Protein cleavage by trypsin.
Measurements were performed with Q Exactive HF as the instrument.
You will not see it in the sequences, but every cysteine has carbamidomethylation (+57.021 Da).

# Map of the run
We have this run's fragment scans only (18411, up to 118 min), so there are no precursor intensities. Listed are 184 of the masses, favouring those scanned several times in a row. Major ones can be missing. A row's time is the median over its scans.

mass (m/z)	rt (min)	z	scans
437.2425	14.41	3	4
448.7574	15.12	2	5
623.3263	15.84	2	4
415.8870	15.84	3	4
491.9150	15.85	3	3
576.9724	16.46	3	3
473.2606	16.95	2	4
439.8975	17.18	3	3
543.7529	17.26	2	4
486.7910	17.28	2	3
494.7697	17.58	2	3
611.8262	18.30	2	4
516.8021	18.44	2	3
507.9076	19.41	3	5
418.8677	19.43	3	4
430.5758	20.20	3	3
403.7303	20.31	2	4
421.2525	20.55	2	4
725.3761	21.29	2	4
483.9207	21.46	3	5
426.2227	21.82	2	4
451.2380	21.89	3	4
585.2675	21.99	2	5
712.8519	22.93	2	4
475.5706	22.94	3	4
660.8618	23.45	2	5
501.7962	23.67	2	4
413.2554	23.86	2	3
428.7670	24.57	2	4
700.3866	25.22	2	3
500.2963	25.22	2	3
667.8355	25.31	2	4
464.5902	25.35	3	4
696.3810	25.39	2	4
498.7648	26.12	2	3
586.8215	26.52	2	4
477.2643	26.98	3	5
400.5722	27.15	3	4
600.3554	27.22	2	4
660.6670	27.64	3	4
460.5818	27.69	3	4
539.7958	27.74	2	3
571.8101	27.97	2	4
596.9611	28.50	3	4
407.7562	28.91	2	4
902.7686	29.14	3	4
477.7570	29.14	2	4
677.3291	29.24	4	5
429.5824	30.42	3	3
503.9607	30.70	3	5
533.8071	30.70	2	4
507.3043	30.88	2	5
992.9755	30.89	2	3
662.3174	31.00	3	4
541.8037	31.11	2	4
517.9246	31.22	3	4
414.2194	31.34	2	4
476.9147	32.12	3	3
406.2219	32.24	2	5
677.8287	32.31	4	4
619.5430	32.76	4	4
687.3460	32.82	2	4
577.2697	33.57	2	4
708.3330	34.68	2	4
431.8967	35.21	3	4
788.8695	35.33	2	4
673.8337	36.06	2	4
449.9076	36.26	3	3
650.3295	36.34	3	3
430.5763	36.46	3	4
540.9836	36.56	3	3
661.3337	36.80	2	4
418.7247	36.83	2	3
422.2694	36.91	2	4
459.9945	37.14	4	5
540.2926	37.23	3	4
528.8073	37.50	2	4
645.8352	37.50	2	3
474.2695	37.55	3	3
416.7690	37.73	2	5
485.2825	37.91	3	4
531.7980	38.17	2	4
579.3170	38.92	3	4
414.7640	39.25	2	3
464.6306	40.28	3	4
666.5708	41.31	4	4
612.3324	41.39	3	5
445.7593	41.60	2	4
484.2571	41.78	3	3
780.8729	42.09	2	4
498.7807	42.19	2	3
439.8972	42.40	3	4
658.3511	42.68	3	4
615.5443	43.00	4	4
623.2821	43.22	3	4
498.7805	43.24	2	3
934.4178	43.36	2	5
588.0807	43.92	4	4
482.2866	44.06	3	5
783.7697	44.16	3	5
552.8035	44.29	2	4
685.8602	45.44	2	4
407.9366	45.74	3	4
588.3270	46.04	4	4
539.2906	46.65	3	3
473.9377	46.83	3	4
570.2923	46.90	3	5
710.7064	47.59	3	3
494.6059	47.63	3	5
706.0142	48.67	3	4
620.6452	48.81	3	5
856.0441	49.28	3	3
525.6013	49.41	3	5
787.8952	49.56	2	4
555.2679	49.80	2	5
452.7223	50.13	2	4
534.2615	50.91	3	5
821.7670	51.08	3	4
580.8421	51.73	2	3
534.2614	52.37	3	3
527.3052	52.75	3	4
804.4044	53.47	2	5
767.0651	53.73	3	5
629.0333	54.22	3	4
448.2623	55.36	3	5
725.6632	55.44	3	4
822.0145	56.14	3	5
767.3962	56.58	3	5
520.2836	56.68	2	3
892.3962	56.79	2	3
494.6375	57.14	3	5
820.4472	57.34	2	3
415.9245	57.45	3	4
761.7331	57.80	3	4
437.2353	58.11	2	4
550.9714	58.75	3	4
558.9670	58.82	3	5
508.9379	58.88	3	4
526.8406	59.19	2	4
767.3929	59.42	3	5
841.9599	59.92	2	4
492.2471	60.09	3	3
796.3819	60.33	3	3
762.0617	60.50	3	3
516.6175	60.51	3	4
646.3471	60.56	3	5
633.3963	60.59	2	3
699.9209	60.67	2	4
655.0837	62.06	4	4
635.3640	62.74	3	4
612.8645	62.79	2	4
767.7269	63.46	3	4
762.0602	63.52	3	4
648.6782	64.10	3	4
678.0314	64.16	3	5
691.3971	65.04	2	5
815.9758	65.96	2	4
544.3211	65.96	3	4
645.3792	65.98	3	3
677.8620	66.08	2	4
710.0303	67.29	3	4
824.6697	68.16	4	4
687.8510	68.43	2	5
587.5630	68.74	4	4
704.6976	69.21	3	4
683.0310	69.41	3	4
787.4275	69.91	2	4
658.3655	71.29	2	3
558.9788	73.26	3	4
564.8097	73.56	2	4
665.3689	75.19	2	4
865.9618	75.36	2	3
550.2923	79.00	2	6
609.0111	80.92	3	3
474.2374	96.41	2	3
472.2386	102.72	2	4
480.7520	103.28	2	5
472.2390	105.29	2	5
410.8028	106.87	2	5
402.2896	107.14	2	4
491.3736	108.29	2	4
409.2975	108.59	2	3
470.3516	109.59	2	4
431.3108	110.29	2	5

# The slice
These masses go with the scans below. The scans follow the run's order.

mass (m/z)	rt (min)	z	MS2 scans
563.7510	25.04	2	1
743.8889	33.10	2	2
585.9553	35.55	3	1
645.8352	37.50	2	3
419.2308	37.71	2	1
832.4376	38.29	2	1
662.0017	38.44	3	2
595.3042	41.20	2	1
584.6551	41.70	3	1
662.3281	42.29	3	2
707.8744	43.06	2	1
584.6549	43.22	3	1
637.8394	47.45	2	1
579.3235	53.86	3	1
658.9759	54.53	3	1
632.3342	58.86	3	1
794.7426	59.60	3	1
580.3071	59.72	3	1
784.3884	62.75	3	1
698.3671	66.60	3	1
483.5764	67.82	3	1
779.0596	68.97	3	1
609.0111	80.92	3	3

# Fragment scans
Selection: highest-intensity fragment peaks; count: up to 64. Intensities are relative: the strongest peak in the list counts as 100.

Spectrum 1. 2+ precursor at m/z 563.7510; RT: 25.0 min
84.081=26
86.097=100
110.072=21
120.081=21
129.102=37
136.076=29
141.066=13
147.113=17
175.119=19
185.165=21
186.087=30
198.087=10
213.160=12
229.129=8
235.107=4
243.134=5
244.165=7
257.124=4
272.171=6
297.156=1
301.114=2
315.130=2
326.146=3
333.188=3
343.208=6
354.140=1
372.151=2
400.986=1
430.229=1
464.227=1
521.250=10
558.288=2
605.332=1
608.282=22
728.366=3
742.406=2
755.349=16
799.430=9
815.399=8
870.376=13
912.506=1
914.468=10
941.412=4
Ions assigned:
m/z 175.12: y1
m/z 333.19: y3
m/z 464.23: y4
m/z 521.25: y5
m/z 608.28: y6
m/z 755.35: y7
m/z 870.38: y8
m/z 941.41: y9
m/z 186.09: b3
m/z 257.12: b4
m/z 372.15: b5
m/z 354.14: b5-H2O
m/z 229.13: a4
m/z 315.13: internal-GAAD
m/z 120.08: imm F
Assignment: GGAADFSGMTGR
Confidence in the match: 99%

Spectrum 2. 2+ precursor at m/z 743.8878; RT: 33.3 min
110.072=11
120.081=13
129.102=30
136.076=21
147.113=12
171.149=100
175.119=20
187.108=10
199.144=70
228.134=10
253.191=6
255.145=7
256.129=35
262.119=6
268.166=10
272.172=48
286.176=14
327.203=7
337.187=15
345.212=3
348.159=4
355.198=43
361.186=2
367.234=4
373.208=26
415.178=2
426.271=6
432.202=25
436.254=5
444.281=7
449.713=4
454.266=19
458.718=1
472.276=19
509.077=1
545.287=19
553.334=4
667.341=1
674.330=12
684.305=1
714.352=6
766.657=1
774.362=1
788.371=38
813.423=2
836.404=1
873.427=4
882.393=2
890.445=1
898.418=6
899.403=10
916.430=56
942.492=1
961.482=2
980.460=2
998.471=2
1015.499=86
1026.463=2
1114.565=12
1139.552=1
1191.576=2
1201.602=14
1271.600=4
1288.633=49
Ions assigned:
m/z 175.12: y1
m/z 272.17: y2
m/z 432.20: y3
m/z 545.29: y4
m/z 674.33: y5
m/z 788.37: y6
m/z 916.43: y7
m/z 458.72: y7++
m/z 1015.50: y8
m/z 1114.57: y9
m/z 1201.60: y10
m/z 1288.63: y11
m/z 199.14: b2
m/z 286.18: b3
m/z 373.21: b4
m/z 472.28: b5
m/z 942.49: b9
m/z 255.15: y2-NH3
m/z 415.18: y3-NH3
m/z 898.42: y7-H2O
m/z 899.40: y7-NH3
m/z 449.71: y7-H2O++
m/z 998.47: y8-NH3
m/z 1271.60: y11-NH3
m/z 268.17: b3-H2O
m/z 355.20: b4-H2O
m/z 454.27: b5-H2O
m/z 553.33: b6-H2O
m/z 171.15: a2
m/z 345.21: a4
m/z 444.28: a5
m/z 187.11: internal-VS
m/z 228.13: internal-VQ
m/z 327.20: internal-VVQ
Assignment: VVSSVVQNELCPR
Confidence in the match: 99%

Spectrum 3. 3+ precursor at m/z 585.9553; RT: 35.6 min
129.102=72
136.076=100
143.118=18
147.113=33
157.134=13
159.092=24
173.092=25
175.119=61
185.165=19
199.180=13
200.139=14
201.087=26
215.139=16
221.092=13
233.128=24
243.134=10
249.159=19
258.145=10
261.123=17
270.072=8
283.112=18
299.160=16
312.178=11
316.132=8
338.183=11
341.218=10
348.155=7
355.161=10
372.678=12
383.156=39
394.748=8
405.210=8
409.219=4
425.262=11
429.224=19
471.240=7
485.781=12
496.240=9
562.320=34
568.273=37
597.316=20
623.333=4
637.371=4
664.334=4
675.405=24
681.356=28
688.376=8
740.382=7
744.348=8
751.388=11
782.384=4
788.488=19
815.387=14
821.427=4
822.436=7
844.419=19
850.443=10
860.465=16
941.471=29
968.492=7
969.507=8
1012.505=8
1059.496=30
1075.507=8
Ions assigned:
m/z 175.12: y1
m/z 405.21: y3
m/z 568.27: y4
m/z 681.36: y5
m/z 844.42: y6
m/z 941.47: y7
m/z 471.24: y7++
m/z 1012.51: y8
m/z 429.22: b3
m/z 597.32: b5
m/z 299.16: b5++
m/z 744.35: b6
m/z 372.68: b6++
m/z 815.39: b7
m/z 1075.51: b9
m/z 751.39: b7-CH4SO
m/z 316.13: internal-PAM(ox)
m/z 136.08: imm Y
m/z 159.09: imm W
Assignment: KWNPAM(ox)APYIYTER
Confidence in the match: 99%

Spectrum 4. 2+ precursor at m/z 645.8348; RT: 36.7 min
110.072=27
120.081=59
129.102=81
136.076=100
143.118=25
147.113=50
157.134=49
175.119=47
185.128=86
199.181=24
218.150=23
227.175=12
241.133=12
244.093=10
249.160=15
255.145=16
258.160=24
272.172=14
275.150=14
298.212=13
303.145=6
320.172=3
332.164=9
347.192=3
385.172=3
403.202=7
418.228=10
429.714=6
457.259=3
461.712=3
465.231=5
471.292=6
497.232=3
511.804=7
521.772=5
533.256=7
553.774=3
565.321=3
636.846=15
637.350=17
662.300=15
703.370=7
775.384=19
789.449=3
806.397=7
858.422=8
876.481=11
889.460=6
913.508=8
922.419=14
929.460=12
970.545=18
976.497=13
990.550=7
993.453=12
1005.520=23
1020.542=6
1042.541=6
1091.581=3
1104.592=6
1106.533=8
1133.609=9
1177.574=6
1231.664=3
Ions assigned:
m/z 147.11: y1
m/z 218.15: y2
m/z 347.19: y3
m/z 418.23: y4
m/z 533.26: y5
m/z 662.30: y6
m/z 775.38: y7
m/z 922.42: y8
m/z 461.71: y8++
m/z 993.45: y9
m/z 497.23: y9++
m/z 1106.53: y10
m/z 553.77: y10++
m/z 1177.57: y11
m/z 185.13: b2
m/z 298.21: b3
m/z 129.10: y1-H2O
m/z 858.42: y8-CH4SO
m/z 429.71: y8-CH4SO++
m/z 929.46: y9-CH4SO
m/z 465.23: y9-CH4SO++
m/z 1042.54: y10-CH4SO
m/z 521.77: y10-CH4SO++
m/z 157.13: a2
m/z 332.16: internal-LAM(ox)
m/z 403.20: internal-ALAM(ox)
Assignment: IALAM(ox)IEDAEAK
Confidence in the match: 99%

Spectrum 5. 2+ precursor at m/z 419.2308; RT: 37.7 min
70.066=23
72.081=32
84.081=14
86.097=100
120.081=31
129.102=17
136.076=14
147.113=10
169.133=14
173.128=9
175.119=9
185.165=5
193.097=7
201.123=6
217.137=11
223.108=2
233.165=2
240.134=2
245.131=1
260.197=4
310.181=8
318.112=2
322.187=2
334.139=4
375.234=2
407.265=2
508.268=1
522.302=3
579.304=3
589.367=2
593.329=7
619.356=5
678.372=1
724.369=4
Ions assigned:
m/z 147.11: y1
m/z 407.27: y3
m/z 593.33: y5
m/z 724.37: y6
m/z 245.13: b2
m/z 129.10: y1-H2O
m/z 217.14: a2
m/z 318.11: internal-MAD
m/z 84.08: imm K-NH3
m/z 86.10: imm L/I
m/z 120.08: imm F
Assignment: IMADIFK
Confidence in the match: 85%
Lower-ranked matches: LMEGLFK [10%]
Another sequence also explains some of the peaks.

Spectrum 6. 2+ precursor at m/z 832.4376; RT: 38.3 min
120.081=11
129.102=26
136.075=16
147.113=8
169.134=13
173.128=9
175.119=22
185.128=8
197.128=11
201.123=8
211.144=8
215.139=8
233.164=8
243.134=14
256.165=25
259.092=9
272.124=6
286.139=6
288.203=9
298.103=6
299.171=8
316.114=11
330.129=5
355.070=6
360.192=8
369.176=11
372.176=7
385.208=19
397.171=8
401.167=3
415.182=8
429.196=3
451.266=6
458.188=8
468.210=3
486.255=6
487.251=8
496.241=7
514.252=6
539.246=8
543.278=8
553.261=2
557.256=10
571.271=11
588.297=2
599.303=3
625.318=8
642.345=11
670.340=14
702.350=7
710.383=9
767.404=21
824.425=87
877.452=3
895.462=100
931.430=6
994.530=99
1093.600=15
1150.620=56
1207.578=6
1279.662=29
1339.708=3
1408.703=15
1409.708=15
Ions assigned:
m/z 175.12: y1
m/z 288.20: y2
m/z 451.27: y3
m/z 710.38: y6
m/z 767.40: y7
m/z 824.43: y8
m/z 895.46: y9
m/z 994.53: y10
m/z 1093.60: y11
m/z 1150.62: y12
m/z 1279.66: y13
m/z 1408.70: y14
m/z 256.17: b3
m/z 385.21: b4
m/z 514.25: b5
m/z 571.27: b6
m/z 670.34: b7
m/z 877.45: y9-H2O
m/z 496.24: b5-H2O
m/z 553.26: b6-H2O
m/z 486.26: a5
m/z 543.28: a6
m/z 642.35: a7
m/z 185.13: internal-AI
m/z 215.14: internal-IE-CO
m/z 243.13: internal-IE
m/z 259.09: internal-EE
m/z 286.14: internal-EGV
m/z 298.10: internal-EEG-H2O
m/z 316.11: internal-EEG
m/z 372.18: internal-IEE
m/z 415.18: internal-EEGV
m/z 429.20: internal-IEEG
m/z 136.08: imm Y
m/z 1409.71: y14 13C
Assignment: AAIEEGVVAGGGTTYIR
Confidence in the match: 99%

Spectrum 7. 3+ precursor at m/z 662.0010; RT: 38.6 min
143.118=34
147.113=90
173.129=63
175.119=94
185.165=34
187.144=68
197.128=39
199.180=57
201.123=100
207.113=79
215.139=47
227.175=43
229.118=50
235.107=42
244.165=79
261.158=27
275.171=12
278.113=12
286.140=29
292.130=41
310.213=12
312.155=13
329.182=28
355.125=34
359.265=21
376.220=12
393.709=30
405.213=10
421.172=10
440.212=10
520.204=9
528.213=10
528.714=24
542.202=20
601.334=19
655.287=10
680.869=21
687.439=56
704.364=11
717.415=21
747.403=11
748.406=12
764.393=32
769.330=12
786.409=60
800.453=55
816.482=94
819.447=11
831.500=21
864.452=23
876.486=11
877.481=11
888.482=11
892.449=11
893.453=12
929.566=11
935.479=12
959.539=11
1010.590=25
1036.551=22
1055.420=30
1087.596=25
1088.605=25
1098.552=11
Ions assigned:
m/z 147.11: y1
m/z 359.27: y3
m/z 244.17: y4++
m/z 687.44: y6
m/z 816.48: y7
m/z 929.57: y8
m/z 786.41: y14++
m/z 542.20: b5
m/z 655.29: b6
m/z 769.33: b7
m/z 1055.42: b10
m/z 528.21: b10++
m/z 329.18: internal-SIQ
Assignment: AGM(ox)HELNGNDIESIQVLK
Confidence in the match: 98%

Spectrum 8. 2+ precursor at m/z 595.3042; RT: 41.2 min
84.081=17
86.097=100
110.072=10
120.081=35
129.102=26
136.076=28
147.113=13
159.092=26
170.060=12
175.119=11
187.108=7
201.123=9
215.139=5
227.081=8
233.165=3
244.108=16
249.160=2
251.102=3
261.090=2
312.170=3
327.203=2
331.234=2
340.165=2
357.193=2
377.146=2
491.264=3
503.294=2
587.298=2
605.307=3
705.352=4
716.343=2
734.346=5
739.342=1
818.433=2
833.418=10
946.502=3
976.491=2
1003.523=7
Ions assigned:
m/z 147.11: y1
m/z 331.23: y3
m/z 491.26: y4
m/z 605.31: y5
m/z 734.35: y6
m/z 833.42: y7
m/z 946.50: y8
m/z 1003.52: y9
m/z 244.11: b2
m/z 357.19: b3
m/z 129.10: y1-H2O
m/z 201.12: y2-NH3
m/z 716.34: y6-H2O
m/z 84.08: imm K-NH3
m/z 86.10: imm L/I
m/z 159.09: imm W
Assignment: WGIVENCLAK
Confidence in the match: 99%

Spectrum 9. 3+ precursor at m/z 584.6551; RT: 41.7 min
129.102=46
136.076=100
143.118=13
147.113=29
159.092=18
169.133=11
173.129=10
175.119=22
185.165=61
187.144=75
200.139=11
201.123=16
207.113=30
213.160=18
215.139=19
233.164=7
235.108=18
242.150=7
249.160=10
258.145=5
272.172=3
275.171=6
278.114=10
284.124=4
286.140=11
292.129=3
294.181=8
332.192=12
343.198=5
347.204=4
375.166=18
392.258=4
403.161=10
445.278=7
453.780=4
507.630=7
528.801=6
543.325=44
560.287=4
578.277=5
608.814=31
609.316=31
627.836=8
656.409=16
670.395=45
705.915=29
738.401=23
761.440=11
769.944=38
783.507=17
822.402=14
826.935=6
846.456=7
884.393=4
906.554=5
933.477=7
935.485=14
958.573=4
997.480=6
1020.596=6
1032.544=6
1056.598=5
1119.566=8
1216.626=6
Ions assigned:
m/z 175.12: y1
m/z 347.20: y3
m/z 543.33: y5
m/z 656.41: y6
m/z 906.55: y8
m/z 453.78: y8++
m/z 1020.60: y9
m/z 627.84: y11++
m/z 213.16: b2
m/z 1032.54: b10-CH4SO
m/z 185.17: a2
Assignment: VLGDLSM(ox)NHIIPVATR
Confidence in the match: 99%

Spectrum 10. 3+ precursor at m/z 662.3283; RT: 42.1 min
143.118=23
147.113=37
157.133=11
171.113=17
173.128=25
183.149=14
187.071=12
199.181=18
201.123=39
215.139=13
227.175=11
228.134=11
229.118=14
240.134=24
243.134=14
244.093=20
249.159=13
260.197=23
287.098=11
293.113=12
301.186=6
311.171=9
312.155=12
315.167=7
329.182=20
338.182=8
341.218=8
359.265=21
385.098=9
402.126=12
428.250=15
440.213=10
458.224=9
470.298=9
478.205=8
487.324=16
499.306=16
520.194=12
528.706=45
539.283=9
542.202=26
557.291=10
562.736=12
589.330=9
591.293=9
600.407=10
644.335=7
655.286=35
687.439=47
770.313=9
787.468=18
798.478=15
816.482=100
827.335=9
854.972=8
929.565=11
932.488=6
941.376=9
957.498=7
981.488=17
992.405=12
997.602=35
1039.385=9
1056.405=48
Against scan 7, this peptide measures about 0.98 Da heavier. Recurring here: that scan's b5, b6, y1, y3, y6, y7 and y8. Moved by the same mass, divided by the ion's charge: scan 7's b7 to 770.31, b10 to 1056.41, b10++ to 528.71.
Ions assigned:
m/z 147.11: y1
m/z 260.20: y2
m/z 359.27: y3
m/z 487.32: y4
m/z 600.41: y5
m/z 687.44: y6
m/z 816.48: y7
m/z 929.57: y8
m/z 542.20: b5
m/z 655.29: b6
m/z 770.31: b7
m/z 827.34: b8
m/z 941.38: b9
m/z 1056.41: b10
m/z 528.71: b10++
m/z 470.30: y4-NH3
m/z 798.48: y7-H2O
m/z 478.21: b5-CH4SO
m/z 992.41: b10-CH4SO
m/z 1039.39: b10-NH3
m/z 520.19: b10-NH3++
m/z 173.13: internal-SI-CO
m/z 201.12: internal-SI
m/z 215.14: internal-EL-CO
m/z 228.13: internal-QV
m/z 229.12: internal-LN(deam)
m/z 243.13: internal-EL
m/z 287.10: internal-N(deam)GN
m/z 311.17: internal-SIQ-H2O
m/z 329.18: internal-SIQ
m/z 341.22: internal-IQV
m/z 402.13: internal-N(deam)GND
m/z 428.25: internal-SIQV
m/z 458.22: internal-ESIQ
Assignment: AGM(ox)HELN(deam)GNDIESIQVLK
Confidence in the match: 98%

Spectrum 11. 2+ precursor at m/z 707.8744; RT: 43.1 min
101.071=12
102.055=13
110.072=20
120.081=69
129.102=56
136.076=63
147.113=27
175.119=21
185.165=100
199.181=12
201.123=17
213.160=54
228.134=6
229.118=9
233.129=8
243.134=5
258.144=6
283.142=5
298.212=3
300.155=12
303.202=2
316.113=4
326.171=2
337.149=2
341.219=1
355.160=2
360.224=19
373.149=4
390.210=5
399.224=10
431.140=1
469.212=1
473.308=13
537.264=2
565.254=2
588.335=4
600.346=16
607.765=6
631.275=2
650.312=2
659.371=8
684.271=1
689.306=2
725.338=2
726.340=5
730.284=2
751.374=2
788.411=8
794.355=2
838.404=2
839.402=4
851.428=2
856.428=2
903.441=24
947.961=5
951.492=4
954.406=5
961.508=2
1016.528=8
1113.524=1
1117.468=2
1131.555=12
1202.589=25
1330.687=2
Ions assigned:
m/z 147.11: y1
m/z 303.20: y3
m/z 360.22: y4
m/z 473.31: y5
m/z 588.34: y6
m/z 659.37: y7
m/z 788.41: y8
m/z 903.44: y9
m/z 1016.53: y10
m/z 1131.56: y11
m/z 1202.59: y12
m/z 213.16: b2
m/z 399.22: b4
m/z 129.10: y1-H2O
m/z 185.17: a2
m/z 201.12: internal-DI-CO
m/z 228.13: internal-IGG
m/z 229.12: internal-DI
m/z 300.16: internal-IAD
m/z 316.11: internal-DEA
m/z 431.14: internal-DEAD
m/z 102.06: imm E
Assignment: VIADIDEADIGGVK
Confidence in the match: 99%

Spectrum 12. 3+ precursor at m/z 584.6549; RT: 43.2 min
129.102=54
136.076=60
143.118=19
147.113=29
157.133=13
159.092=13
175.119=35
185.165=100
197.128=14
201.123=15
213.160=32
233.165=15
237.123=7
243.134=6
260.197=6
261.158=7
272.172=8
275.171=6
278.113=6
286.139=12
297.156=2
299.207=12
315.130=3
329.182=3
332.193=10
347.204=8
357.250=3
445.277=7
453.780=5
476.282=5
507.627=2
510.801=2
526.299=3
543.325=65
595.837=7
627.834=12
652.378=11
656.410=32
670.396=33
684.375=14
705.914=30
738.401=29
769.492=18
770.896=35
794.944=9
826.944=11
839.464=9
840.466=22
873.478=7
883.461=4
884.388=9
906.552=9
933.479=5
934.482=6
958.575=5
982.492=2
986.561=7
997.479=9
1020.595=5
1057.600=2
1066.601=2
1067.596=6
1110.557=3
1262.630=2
Same precursor as scan 9, but 2 min later. The peaks in common include that scan's y1, y3, y5, y6, y8, y8++, y9 and y11++.
Ions assigned:
m/z 175.12: y1
m/z 347.20: y3
m/z 543.33: y5
m/z 656.41: y6
m/z 769.49: y7
m/z 906.55: y8
m/z 453.78: y8++
m/z 1020.60: y9
m/z 510.80: y9++
m/z 627.83: y11++
m/z 684.38: y12++
m/z 826.94: y15++
m/z 213.16: b2
m/z 526.30: y5-NH3
m/z 595.84: y11-CH4SO++
m/z 652.38: y12-CH4SO++
m/z 794.94: y15-CH4SO++
m/z 185.17: a2
m/z 286.14: internal-LGD
Assignment: VLGDLSM(ox)NHIIPVATR
Confidence in the match: 99%

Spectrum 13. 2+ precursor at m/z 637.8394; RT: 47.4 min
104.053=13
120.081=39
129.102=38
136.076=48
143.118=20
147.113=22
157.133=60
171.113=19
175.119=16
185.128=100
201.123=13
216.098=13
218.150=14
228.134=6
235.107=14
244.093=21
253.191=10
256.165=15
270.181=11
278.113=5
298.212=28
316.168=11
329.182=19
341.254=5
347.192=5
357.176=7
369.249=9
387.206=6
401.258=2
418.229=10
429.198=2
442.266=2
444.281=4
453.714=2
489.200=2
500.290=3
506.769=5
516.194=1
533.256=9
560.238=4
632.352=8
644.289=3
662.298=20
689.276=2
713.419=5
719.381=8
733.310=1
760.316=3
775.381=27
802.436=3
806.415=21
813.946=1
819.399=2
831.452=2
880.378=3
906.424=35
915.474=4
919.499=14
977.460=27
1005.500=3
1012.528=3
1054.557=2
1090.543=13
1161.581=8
Against scan 4, the neutral mass is about 15.99 Da lighter. Shared peaks include scan 4's b3, y1, y2, y3, y4, y5, y6 and y7. Shifted by that mass, divided by the ion's charge: that scan's y8 to 906.42, y8++ to 453.71, y9 to 977.46, y10 to 1090.54, y11 to 1161.58.
Ions assigned:
m/z 147.11: y1
m/z 218.15: y2
m/z 347.19: y3
m/z 418.23: y4
m/z 533.26: y5
m/z 662.30: y6
m/z 775.38: y7
m/z 906.42: y8
m/z 453.71: y8++
m/z 977.46: y9
m/z 1090.54: y10
m/z 1161.58: y11
m/z 185.13: b2
m/z 298.21: b3
m/z 369.25: b4
m/z 500.29: b5
m/z 129.10: y1-H2O
m/z 201.12: y2-NH3
m/z 329.18: y3-H2O
m/z 644.29: y6-H2O
m/z 157.13: a2
m/z 341.25: a4
m/z 256.17: internal-ALA
m/z 316.17: internal-LAM
m/z 387.21: internal-ALAM
m/z 429.20: internal-IEDA
m/z 489.20: internal-MIED
m/z 104.05: imm M
Assignment: IALAMIEDAEAK
Confidence in the match: 99%

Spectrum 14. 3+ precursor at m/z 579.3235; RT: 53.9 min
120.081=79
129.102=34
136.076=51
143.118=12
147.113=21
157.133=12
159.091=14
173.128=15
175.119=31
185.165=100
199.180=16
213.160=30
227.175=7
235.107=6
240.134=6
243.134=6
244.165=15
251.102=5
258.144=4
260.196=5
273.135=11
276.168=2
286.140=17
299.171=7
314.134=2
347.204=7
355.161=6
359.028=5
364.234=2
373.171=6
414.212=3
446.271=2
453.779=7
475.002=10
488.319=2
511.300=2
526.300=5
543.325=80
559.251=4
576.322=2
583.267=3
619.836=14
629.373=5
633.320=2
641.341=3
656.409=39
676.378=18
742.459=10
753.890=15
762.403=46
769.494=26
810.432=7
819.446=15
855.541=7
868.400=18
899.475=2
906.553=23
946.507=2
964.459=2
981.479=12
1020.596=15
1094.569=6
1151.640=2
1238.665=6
Against scan 12, this peptide measures about 15.99 Da lighter. Shared peaks include that scan's y1, y3, y5, y6, y7, y8, y8++ and y9. Moved by the same mass, divided by the ion's charge: scan 12's y11++ to 619.84, y12++ to 676.38.
Ions assigned:
m/z 175.12: y1
m/z 276.17: y2
m/z 347.20: y3
m/z 446.27: y4
m/z 543.33: y5
m/z 656.41: y6
m/z 769.49: y7
m/z 906.55: y8
m/z 453.78: y8++
m/z 1020.60: y9
m/z 1151.64: y10
m/z 576.32: y10++
m/z 1238.67: y11
m/z 619.84: y11++
m/z 676.38: y12++
m/z 762.40: y14++
m/z 213.16: b2
m/z 526.30: y5-NH3
m/z 753.89: y14-NH3++
m/z 810.43: y15-NH3++
m/z 185.17: a2
m/z 199.18: internal-II-CO
m/z 227.18: internal-II
m/z 286.14: internal-LGD
m/z 364.23: internal-HII
m/z 373.17: internal-GDLS
Assignment: VLGDLSMNHIIPVATR
Confidence in the match: 99%

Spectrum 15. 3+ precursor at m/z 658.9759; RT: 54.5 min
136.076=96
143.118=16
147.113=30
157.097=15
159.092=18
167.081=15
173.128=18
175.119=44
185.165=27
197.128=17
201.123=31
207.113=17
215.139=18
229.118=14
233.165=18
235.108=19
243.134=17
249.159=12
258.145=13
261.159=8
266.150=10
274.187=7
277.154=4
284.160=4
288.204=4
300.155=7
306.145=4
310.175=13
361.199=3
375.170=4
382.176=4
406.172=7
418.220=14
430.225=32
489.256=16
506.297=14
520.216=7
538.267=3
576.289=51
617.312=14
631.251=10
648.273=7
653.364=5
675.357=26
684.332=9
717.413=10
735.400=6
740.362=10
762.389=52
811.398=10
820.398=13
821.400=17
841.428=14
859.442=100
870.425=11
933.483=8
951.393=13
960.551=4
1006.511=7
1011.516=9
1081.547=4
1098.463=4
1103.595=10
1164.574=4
Ions assigned:
m/z 175.12: y1
m/z 361.20: y2
m/z 418.22: y3
m/z 489.26: y4
m/z 576.29: y5
m/z 675.36: y6
m/z 762.39: y7
m/z 859.44: y8
m/z 430.23: y8++
m/z 1006.51: y9
m/z 1164.57: y11
m/z 406.17: b4
m/z 520.22: b5
m/z 648.27: b6
m/z 841.43: y8-H2O
m/z 631.25: b6-NH3
m/z 951.39: b9-H2O
m/z 1098.46: b10-H2O
m/z 258.15: internal-VSA
m/z 266.15: internal-PSV-H2O
m/z 284.16: internal-PSV
m/z 306.15: internal-GTF
m/z 136.08: imm Y
m/z 159.09: imm W
Assignment: FGSNNQYGTFPSVSAGWR
Confidence in the match: 99%

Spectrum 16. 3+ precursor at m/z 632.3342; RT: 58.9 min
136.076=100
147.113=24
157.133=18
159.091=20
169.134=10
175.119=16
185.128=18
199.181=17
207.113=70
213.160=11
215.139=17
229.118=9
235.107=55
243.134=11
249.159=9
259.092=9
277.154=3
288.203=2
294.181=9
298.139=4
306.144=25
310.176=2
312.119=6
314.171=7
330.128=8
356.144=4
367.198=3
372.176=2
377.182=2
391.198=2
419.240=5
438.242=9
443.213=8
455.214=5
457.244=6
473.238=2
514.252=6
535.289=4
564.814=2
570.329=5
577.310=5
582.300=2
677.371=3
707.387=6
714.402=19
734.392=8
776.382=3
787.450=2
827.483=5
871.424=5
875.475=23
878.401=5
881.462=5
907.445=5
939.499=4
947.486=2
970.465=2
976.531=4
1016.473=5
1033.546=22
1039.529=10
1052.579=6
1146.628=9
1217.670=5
Ions assigned:
m/z 147.11: y1
m/z 294.18: y2
m/z 457.24: y3
m/z 570.33: y4
m/z 707.39: y5
m/z 875.48: y7
m/z 438.24: y7++
m/z 976.53: y8
m/z 1033.55: y9
m/z 1146.63: y10
m/z 1217.67: y11
m/z 235.11: b2
m/z 306.14: b3
m/z 277.15: y2-NH3
m/z 564.81: y10-H2O++
m/z 207.11: a2
m/z 947.49: precursor++
m/z 157.13: internal-AL-CO
m/z 185.13: internal-AL
m/z 215.14: internal-LE-CO
m/z 243.13: internal-LE
m/z 259.09: internal-EE
m/z 312.12: internal-EEA-H2O
m/z 314.17: internal-ALE
m/z 330.13: internal-EEA
m/z 372.18: internal-LEE
m/z 419.24: internal-PAHI
m/z 443.21: internal-ALEE
m/z 582.30: internal-PAHIY
m/z 136.08: imm Y
Assignment: AYALEEALGTPAHIYFK picked at isotope +1
Confidence in the match: 99%

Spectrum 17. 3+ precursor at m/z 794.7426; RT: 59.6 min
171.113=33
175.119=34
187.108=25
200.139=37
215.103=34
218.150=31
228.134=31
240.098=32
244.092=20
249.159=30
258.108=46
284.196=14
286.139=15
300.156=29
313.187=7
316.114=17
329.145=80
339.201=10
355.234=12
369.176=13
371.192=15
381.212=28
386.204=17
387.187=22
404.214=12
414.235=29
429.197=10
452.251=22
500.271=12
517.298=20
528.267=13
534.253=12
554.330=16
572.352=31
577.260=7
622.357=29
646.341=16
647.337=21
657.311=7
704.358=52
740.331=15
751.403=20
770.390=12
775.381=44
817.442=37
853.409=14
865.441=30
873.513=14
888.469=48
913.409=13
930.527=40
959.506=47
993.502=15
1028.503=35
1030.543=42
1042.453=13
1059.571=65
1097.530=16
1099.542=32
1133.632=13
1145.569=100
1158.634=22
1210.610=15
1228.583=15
Ions assigned:
m/z 218.15: y2
m/z 381.21: y3
m/z 452.25: y4
m/z 622.36: y6
m/z 751.40: y7
m/z 865.44: y8
m/z 1028.50: y9
m/z 1099.54: y10
m/z 1228.58: y11
m/z 171.11: b2
m/z 284.20: b3
m/z 355.23: b4
m/z 554.33: b6
m/z 200.14: y2-H2O
m/z 1097.53: y21-NH3++
m/z 286.14: internal-GVE
m/z 300.16: internal-EGL
m/z 313.19: internal-GIAA
m/z 329.15: internal-QEA
m/z 371.19: internal-EGLA
m/z 386.20: internal-AQSV
Assignment: LGIAAQSVGVEQEAYNEGLAYAK picked at isotope +1
Confidence in the match: 99%

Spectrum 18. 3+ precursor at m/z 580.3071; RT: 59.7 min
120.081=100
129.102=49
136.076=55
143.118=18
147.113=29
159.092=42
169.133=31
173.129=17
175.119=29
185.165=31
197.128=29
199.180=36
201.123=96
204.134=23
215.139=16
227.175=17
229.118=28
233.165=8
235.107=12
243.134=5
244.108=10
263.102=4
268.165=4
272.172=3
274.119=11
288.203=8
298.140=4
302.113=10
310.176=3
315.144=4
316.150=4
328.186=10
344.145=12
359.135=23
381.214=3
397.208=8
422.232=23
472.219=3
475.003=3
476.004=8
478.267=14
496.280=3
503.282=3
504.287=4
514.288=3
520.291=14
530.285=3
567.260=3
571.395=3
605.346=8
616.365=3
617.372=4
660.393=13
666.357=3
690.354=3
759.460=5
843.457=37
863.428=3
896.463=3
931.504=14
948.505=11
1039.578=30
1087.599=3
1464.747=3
Ions assigned:
m/z 147.11: y1
m/z 204.13: y2
m/z 843.46: y8
m/z 422.23: y8++
m/z 1039.58: y10
m/z 520.29: y10++
m/z 605.35: y12++
m/z 229.12: b2
m/z 344.15: b3
m/z 129.10: y1-H2O
m/z 201.12: a2
m/z 316.15: a3
m/z 268.17: internal-GIP
m/z 359.14: internal-DWG
m/z 472.22: internal-LDWG
m/z 159.09: imm W
Assignment: DLDWGIPVPVKDAEGK
Confidence in the match: 90%

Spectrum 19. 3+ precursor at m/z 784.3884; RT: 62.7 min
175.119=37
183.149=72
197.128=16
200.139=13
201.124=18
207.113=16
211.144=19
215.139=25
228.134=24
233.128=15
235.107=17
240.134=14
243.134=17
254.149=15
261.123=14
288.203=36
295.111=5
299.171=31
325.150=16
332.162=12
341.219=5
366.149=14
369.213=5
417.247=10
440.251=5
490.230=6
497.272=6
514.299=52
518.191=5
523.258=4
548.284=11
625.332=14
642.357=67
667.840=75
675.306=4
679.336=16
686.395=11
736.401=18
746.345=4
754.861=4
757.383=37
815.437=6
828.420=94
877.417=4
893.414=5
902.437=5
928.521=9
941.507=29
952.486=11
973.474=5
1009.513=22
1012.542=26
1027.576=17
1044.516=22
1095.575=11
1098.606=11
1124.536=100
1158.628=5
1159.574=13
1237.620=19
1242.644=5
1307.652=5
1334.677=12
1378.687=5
Ions assigned:
m/z 175.12: y1
m/z 288.20: y2
m/z 417.25: y3
m/z 514.30: y4
m/z 642.36: y5
m/z 757.38: y6
m/z 828.42: y7
m/z 941.51: y8
m/z 1012.54: y9
m/z 1159.57: y10
m/z 299.17: b3
m/z 902.44: b8
m/z 973.47: b9
m/z 1044.52: b10
m/z 497.27: y4-NH3
m/z 625.33: y5-NH3
m/z 1095.58: y10-CH4SO
m/z 1242.64: y11-CH4SO
m/z 332.16: internal-M(ox)AL
m/z 366.15: internal-AFM(ox)
m/z 490.23: internal-PYTQ
m/z 675.31: internal-PYTQNA
Assignment: ALNPYTQNAAFM(ox)ALADQPEIR picked at isotope +1
Confidence in the match: 99%

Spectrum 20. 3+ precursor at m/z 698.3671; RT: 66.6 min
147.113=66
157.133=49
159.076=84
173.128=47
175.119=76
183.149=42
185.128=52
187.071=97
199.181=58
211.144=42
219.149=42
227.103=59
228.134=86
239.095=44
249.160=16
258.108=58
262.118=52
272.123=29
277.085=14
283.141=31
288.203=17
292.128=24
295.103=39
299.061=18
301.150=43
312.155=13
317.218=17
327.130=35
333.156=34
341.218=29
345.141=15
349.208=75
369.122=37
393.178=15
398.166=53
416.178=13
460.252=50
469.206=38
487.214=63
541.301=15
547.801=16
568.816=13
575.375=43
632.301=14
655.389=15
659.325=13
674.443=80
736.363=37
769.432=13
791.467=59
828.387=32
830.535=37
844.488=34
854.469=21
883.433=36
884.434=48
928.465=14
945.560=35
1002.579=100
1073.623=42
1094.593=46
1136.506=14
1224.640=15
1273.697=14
Ions assigned:
m/z 147.11: y1
m/z 349.21: y3
m/z 575.38: y5
m/z 674.44: y6
m/z 830.54: y8
m/z 945.56: y9
m/z 1002.58: y10
m/z 1073.62: y11
m/z 1273.70: y13
m/z 187.07: b2
m/z 258.11: b3
m/z 345.14: b4
m/z 416.18: b5
m/z 487.21: b6
m/z 327.13: b4-H2O
m/z 398.17: b5-H2O
m/z 469.21: b6-H2O
m/z 159.08: a2
m/z 272.12: internal-AEA
m/z 292.13: internal-YGA
m/z 301.15: internal-AASA
Assignment: DAASAAIYGAEAGN(deam)GVVLITTK
Confidence in the match: 99%

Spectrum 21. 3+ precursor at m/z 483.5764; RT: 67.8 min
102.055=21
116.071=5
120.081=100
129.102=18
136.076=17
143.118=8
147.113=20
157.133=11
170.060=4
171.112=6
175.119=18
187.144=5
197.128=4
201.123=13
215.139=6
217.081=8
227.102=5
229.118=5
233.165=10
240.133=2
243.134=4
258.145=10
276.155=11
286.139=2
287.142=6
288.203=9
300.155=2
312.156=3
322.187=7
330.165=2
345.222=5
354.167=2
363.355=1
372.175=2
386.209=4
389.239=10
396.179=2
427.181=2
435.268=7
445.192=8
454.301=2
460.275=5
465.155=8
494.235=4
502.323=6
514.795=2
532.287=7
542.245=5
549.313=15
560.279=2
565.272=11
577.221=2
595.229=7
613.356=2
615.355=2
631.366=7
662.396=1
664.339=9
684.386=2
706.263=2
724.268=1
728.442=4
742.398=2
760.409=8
Ions assigned:
m/z 147.11: y1
m/z 276.16: y2
m/z 389.24: y3
m/z 502.32: y4
m/z 631.37: y5
m/z 760.41: y6
m/z 560.28: y9++
m/z 217.08: b2
m/z 330.17: b3
m/z 445.19: b4
m/z 542.25: b5
m/z 129.10: y1-H2O
m/z 258.15: y2-H2O
m/z 613.36: y5-H2O
m/z 742.40: y6-H2O
m/z 312.16: b3-H2O
m/z 427.18: b4-H2O
m/z 201.12: internal-DI-CO
m/z 215.14: internal-EI-CO
m/z 229.12: internal-DI
m/z 243.13: internal-EI
m/z 354.17: internal-EEI-H2O
m/z 372.18: internal-EEI
m/z 102.06: imm E
m/z 120.08: imm F
Assignment: TDIDPFEEIIEK
Confidence in the match: 99%

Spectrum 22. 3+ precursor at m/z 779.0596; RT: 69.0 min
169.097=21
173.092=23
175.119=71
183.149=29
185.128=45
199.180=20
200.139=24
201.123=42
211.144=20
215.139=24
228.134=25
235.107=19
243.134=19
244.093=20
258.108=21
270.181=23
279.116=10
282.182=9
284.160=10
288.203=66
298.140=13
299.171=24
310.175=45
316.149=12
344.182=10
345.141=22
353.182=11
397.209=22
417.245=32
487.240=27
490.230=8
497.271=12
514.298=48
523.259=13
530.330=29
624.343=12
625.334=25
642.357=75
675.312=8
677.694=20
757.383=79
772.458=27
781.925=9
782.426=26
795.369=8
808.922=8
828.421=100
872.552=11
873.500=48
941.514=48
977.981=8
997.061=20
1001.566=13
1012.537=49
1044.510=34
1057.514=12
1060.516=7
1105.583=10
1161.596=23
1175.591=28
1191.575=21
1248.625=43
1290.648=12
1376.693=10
Ions assigned:
m/z 175.12: y1
m/z 288.20: y2
m/z 417.25: y3
m/z 514.30: y4
m/z 642.36: y5
m/z 757.38: y6
m/z 828.42: y7
m/z 1012.54: y9
m/z 1290.65: y11
m/z 185.13: b2
m/z 299.17: b3
m/z 1044.51: b10
m/z 1191.58: b11
m/z 497.27: y4-NH3
m/z 624.34: y5-H2O
m/z 625.33: y5-NH3
m/z 200.14: internal-LN-CO
m/z 215.14: internal-EI-CO
m/z 228.13: internal-LN
m/z 243.13: internal-EI
m/z 244.09: internal-DQ
m/z 279.12: internal-FM
m/z 490.23: internal-PYTQ
m/z 675.31: internal-PYTQNA
Assignment: ALNPYTQNAAFMALADQPEIR picked at isotope +1
Confidence in the match: 99%

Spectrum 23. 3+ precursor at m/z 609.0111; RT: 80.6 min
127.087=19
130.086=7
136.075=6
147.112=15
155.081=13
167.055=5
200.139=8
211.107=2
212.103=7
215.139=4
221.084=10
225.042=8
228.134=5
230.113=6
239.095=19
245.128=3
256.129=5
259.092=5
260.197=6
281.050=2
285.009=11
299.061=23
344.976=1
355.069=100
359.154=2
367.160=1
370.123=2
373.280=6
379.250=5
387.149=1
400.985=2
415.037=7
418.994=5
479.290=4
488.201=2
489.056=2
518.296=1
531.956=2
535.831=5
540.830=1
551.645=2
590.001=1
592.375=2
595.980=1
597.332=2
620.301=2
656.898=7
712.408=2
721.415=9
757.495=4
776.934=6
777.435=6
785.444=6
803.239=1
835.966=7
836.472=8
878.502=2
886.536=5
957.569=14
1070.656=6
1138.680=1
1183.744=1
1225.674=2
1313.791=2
Ions assigned:
m/z 147.11: y1
m/z 260.20: y2
m/z 373.28: y3
m/z 757.50: y6
m/z 379.25: y6++
m/z 886.54: y7
m/z 957.57: y8
m/z 479.29: y8++
m/z 1070.66: y9
m/z 535.83: y9++
m/z 1183.74: y10
m/z 592.38: y10++
m/z 656.90: y11++
m/z 721.42: y12++
m/z 785.44: y13++
m/z 835.97: y14++
m/z 590.00: y15+++
m/z 155.08: b2
m/z 256.13: b3
m/z 130.09: y1-NH3
m/z 712.41: y12-H2O++
m/z 776.93: y13-NH3++
m/z 367.16: b4-NH3
m/z 127.09: a2
m/z 228.13: a3
m/z 359.15: internal-TQE
m/z 387.15: internal-QEE
m/z 488.20: internal-TQEE
m/z 777.44: y13-NH3++ 13C
m/z 836.47: y14++ 13C
Assignment: GPTQEELLAEIRDLLK
Confidence in the match: 99%

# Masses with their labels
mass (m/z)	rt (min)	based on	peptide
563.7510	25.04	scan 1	GGAADFSGMTGR
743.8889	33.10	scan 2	VVSSVVQNELCPR
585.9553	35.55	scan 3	KWNPAM(ox)APYIYTER
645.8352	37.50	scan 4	IALAM(ox)IEDAEAK
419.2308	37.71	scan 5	IMADIFK
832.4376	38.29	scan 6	AAIEEGVVAGGGTTYIR
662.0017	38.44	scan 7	AGM(ox)HELNGNDIESIQVLK
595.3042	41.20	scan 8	WGIVENCLAK
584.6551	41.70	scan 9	VLGDLSM(ox)NHIIPVATR
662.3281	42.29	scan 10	AGM(ox)HELN(deam)GNDIESIQVLK
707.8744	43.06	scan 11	VIADIDEADIGGVK
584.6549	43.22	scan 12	VLGDLSM(ox)NHIIPVATR
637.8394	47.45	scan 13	IALAMIEDAEAK
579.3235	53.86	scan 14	VLGDLSMNHIIPVATR
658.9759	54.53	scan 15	FGSNNQYGTFPSVSAGWR
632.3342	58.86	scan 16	AYALEEALGTPAHIYFK picked at isotope +1
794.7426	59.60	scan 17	LGIAAQSVGVEQEAYNEGLAYAK picked at isotope +1
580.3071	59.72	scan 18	DLDWGIPVPVKDAEGK
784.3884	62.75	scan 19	ALNPYTQNAAFM(ox)ALADQPEIR picked at isotope +1
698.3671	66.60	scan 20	DAASAAIYGAEAGN(deam)GVVLITTK
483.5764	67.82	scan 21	TDIDPFEEIIEK
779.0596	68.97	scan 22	ALNPYTQNAAFMALADQPEIR picked at isotope +1
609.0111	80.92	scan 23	GPTQEELLAEIRDLLK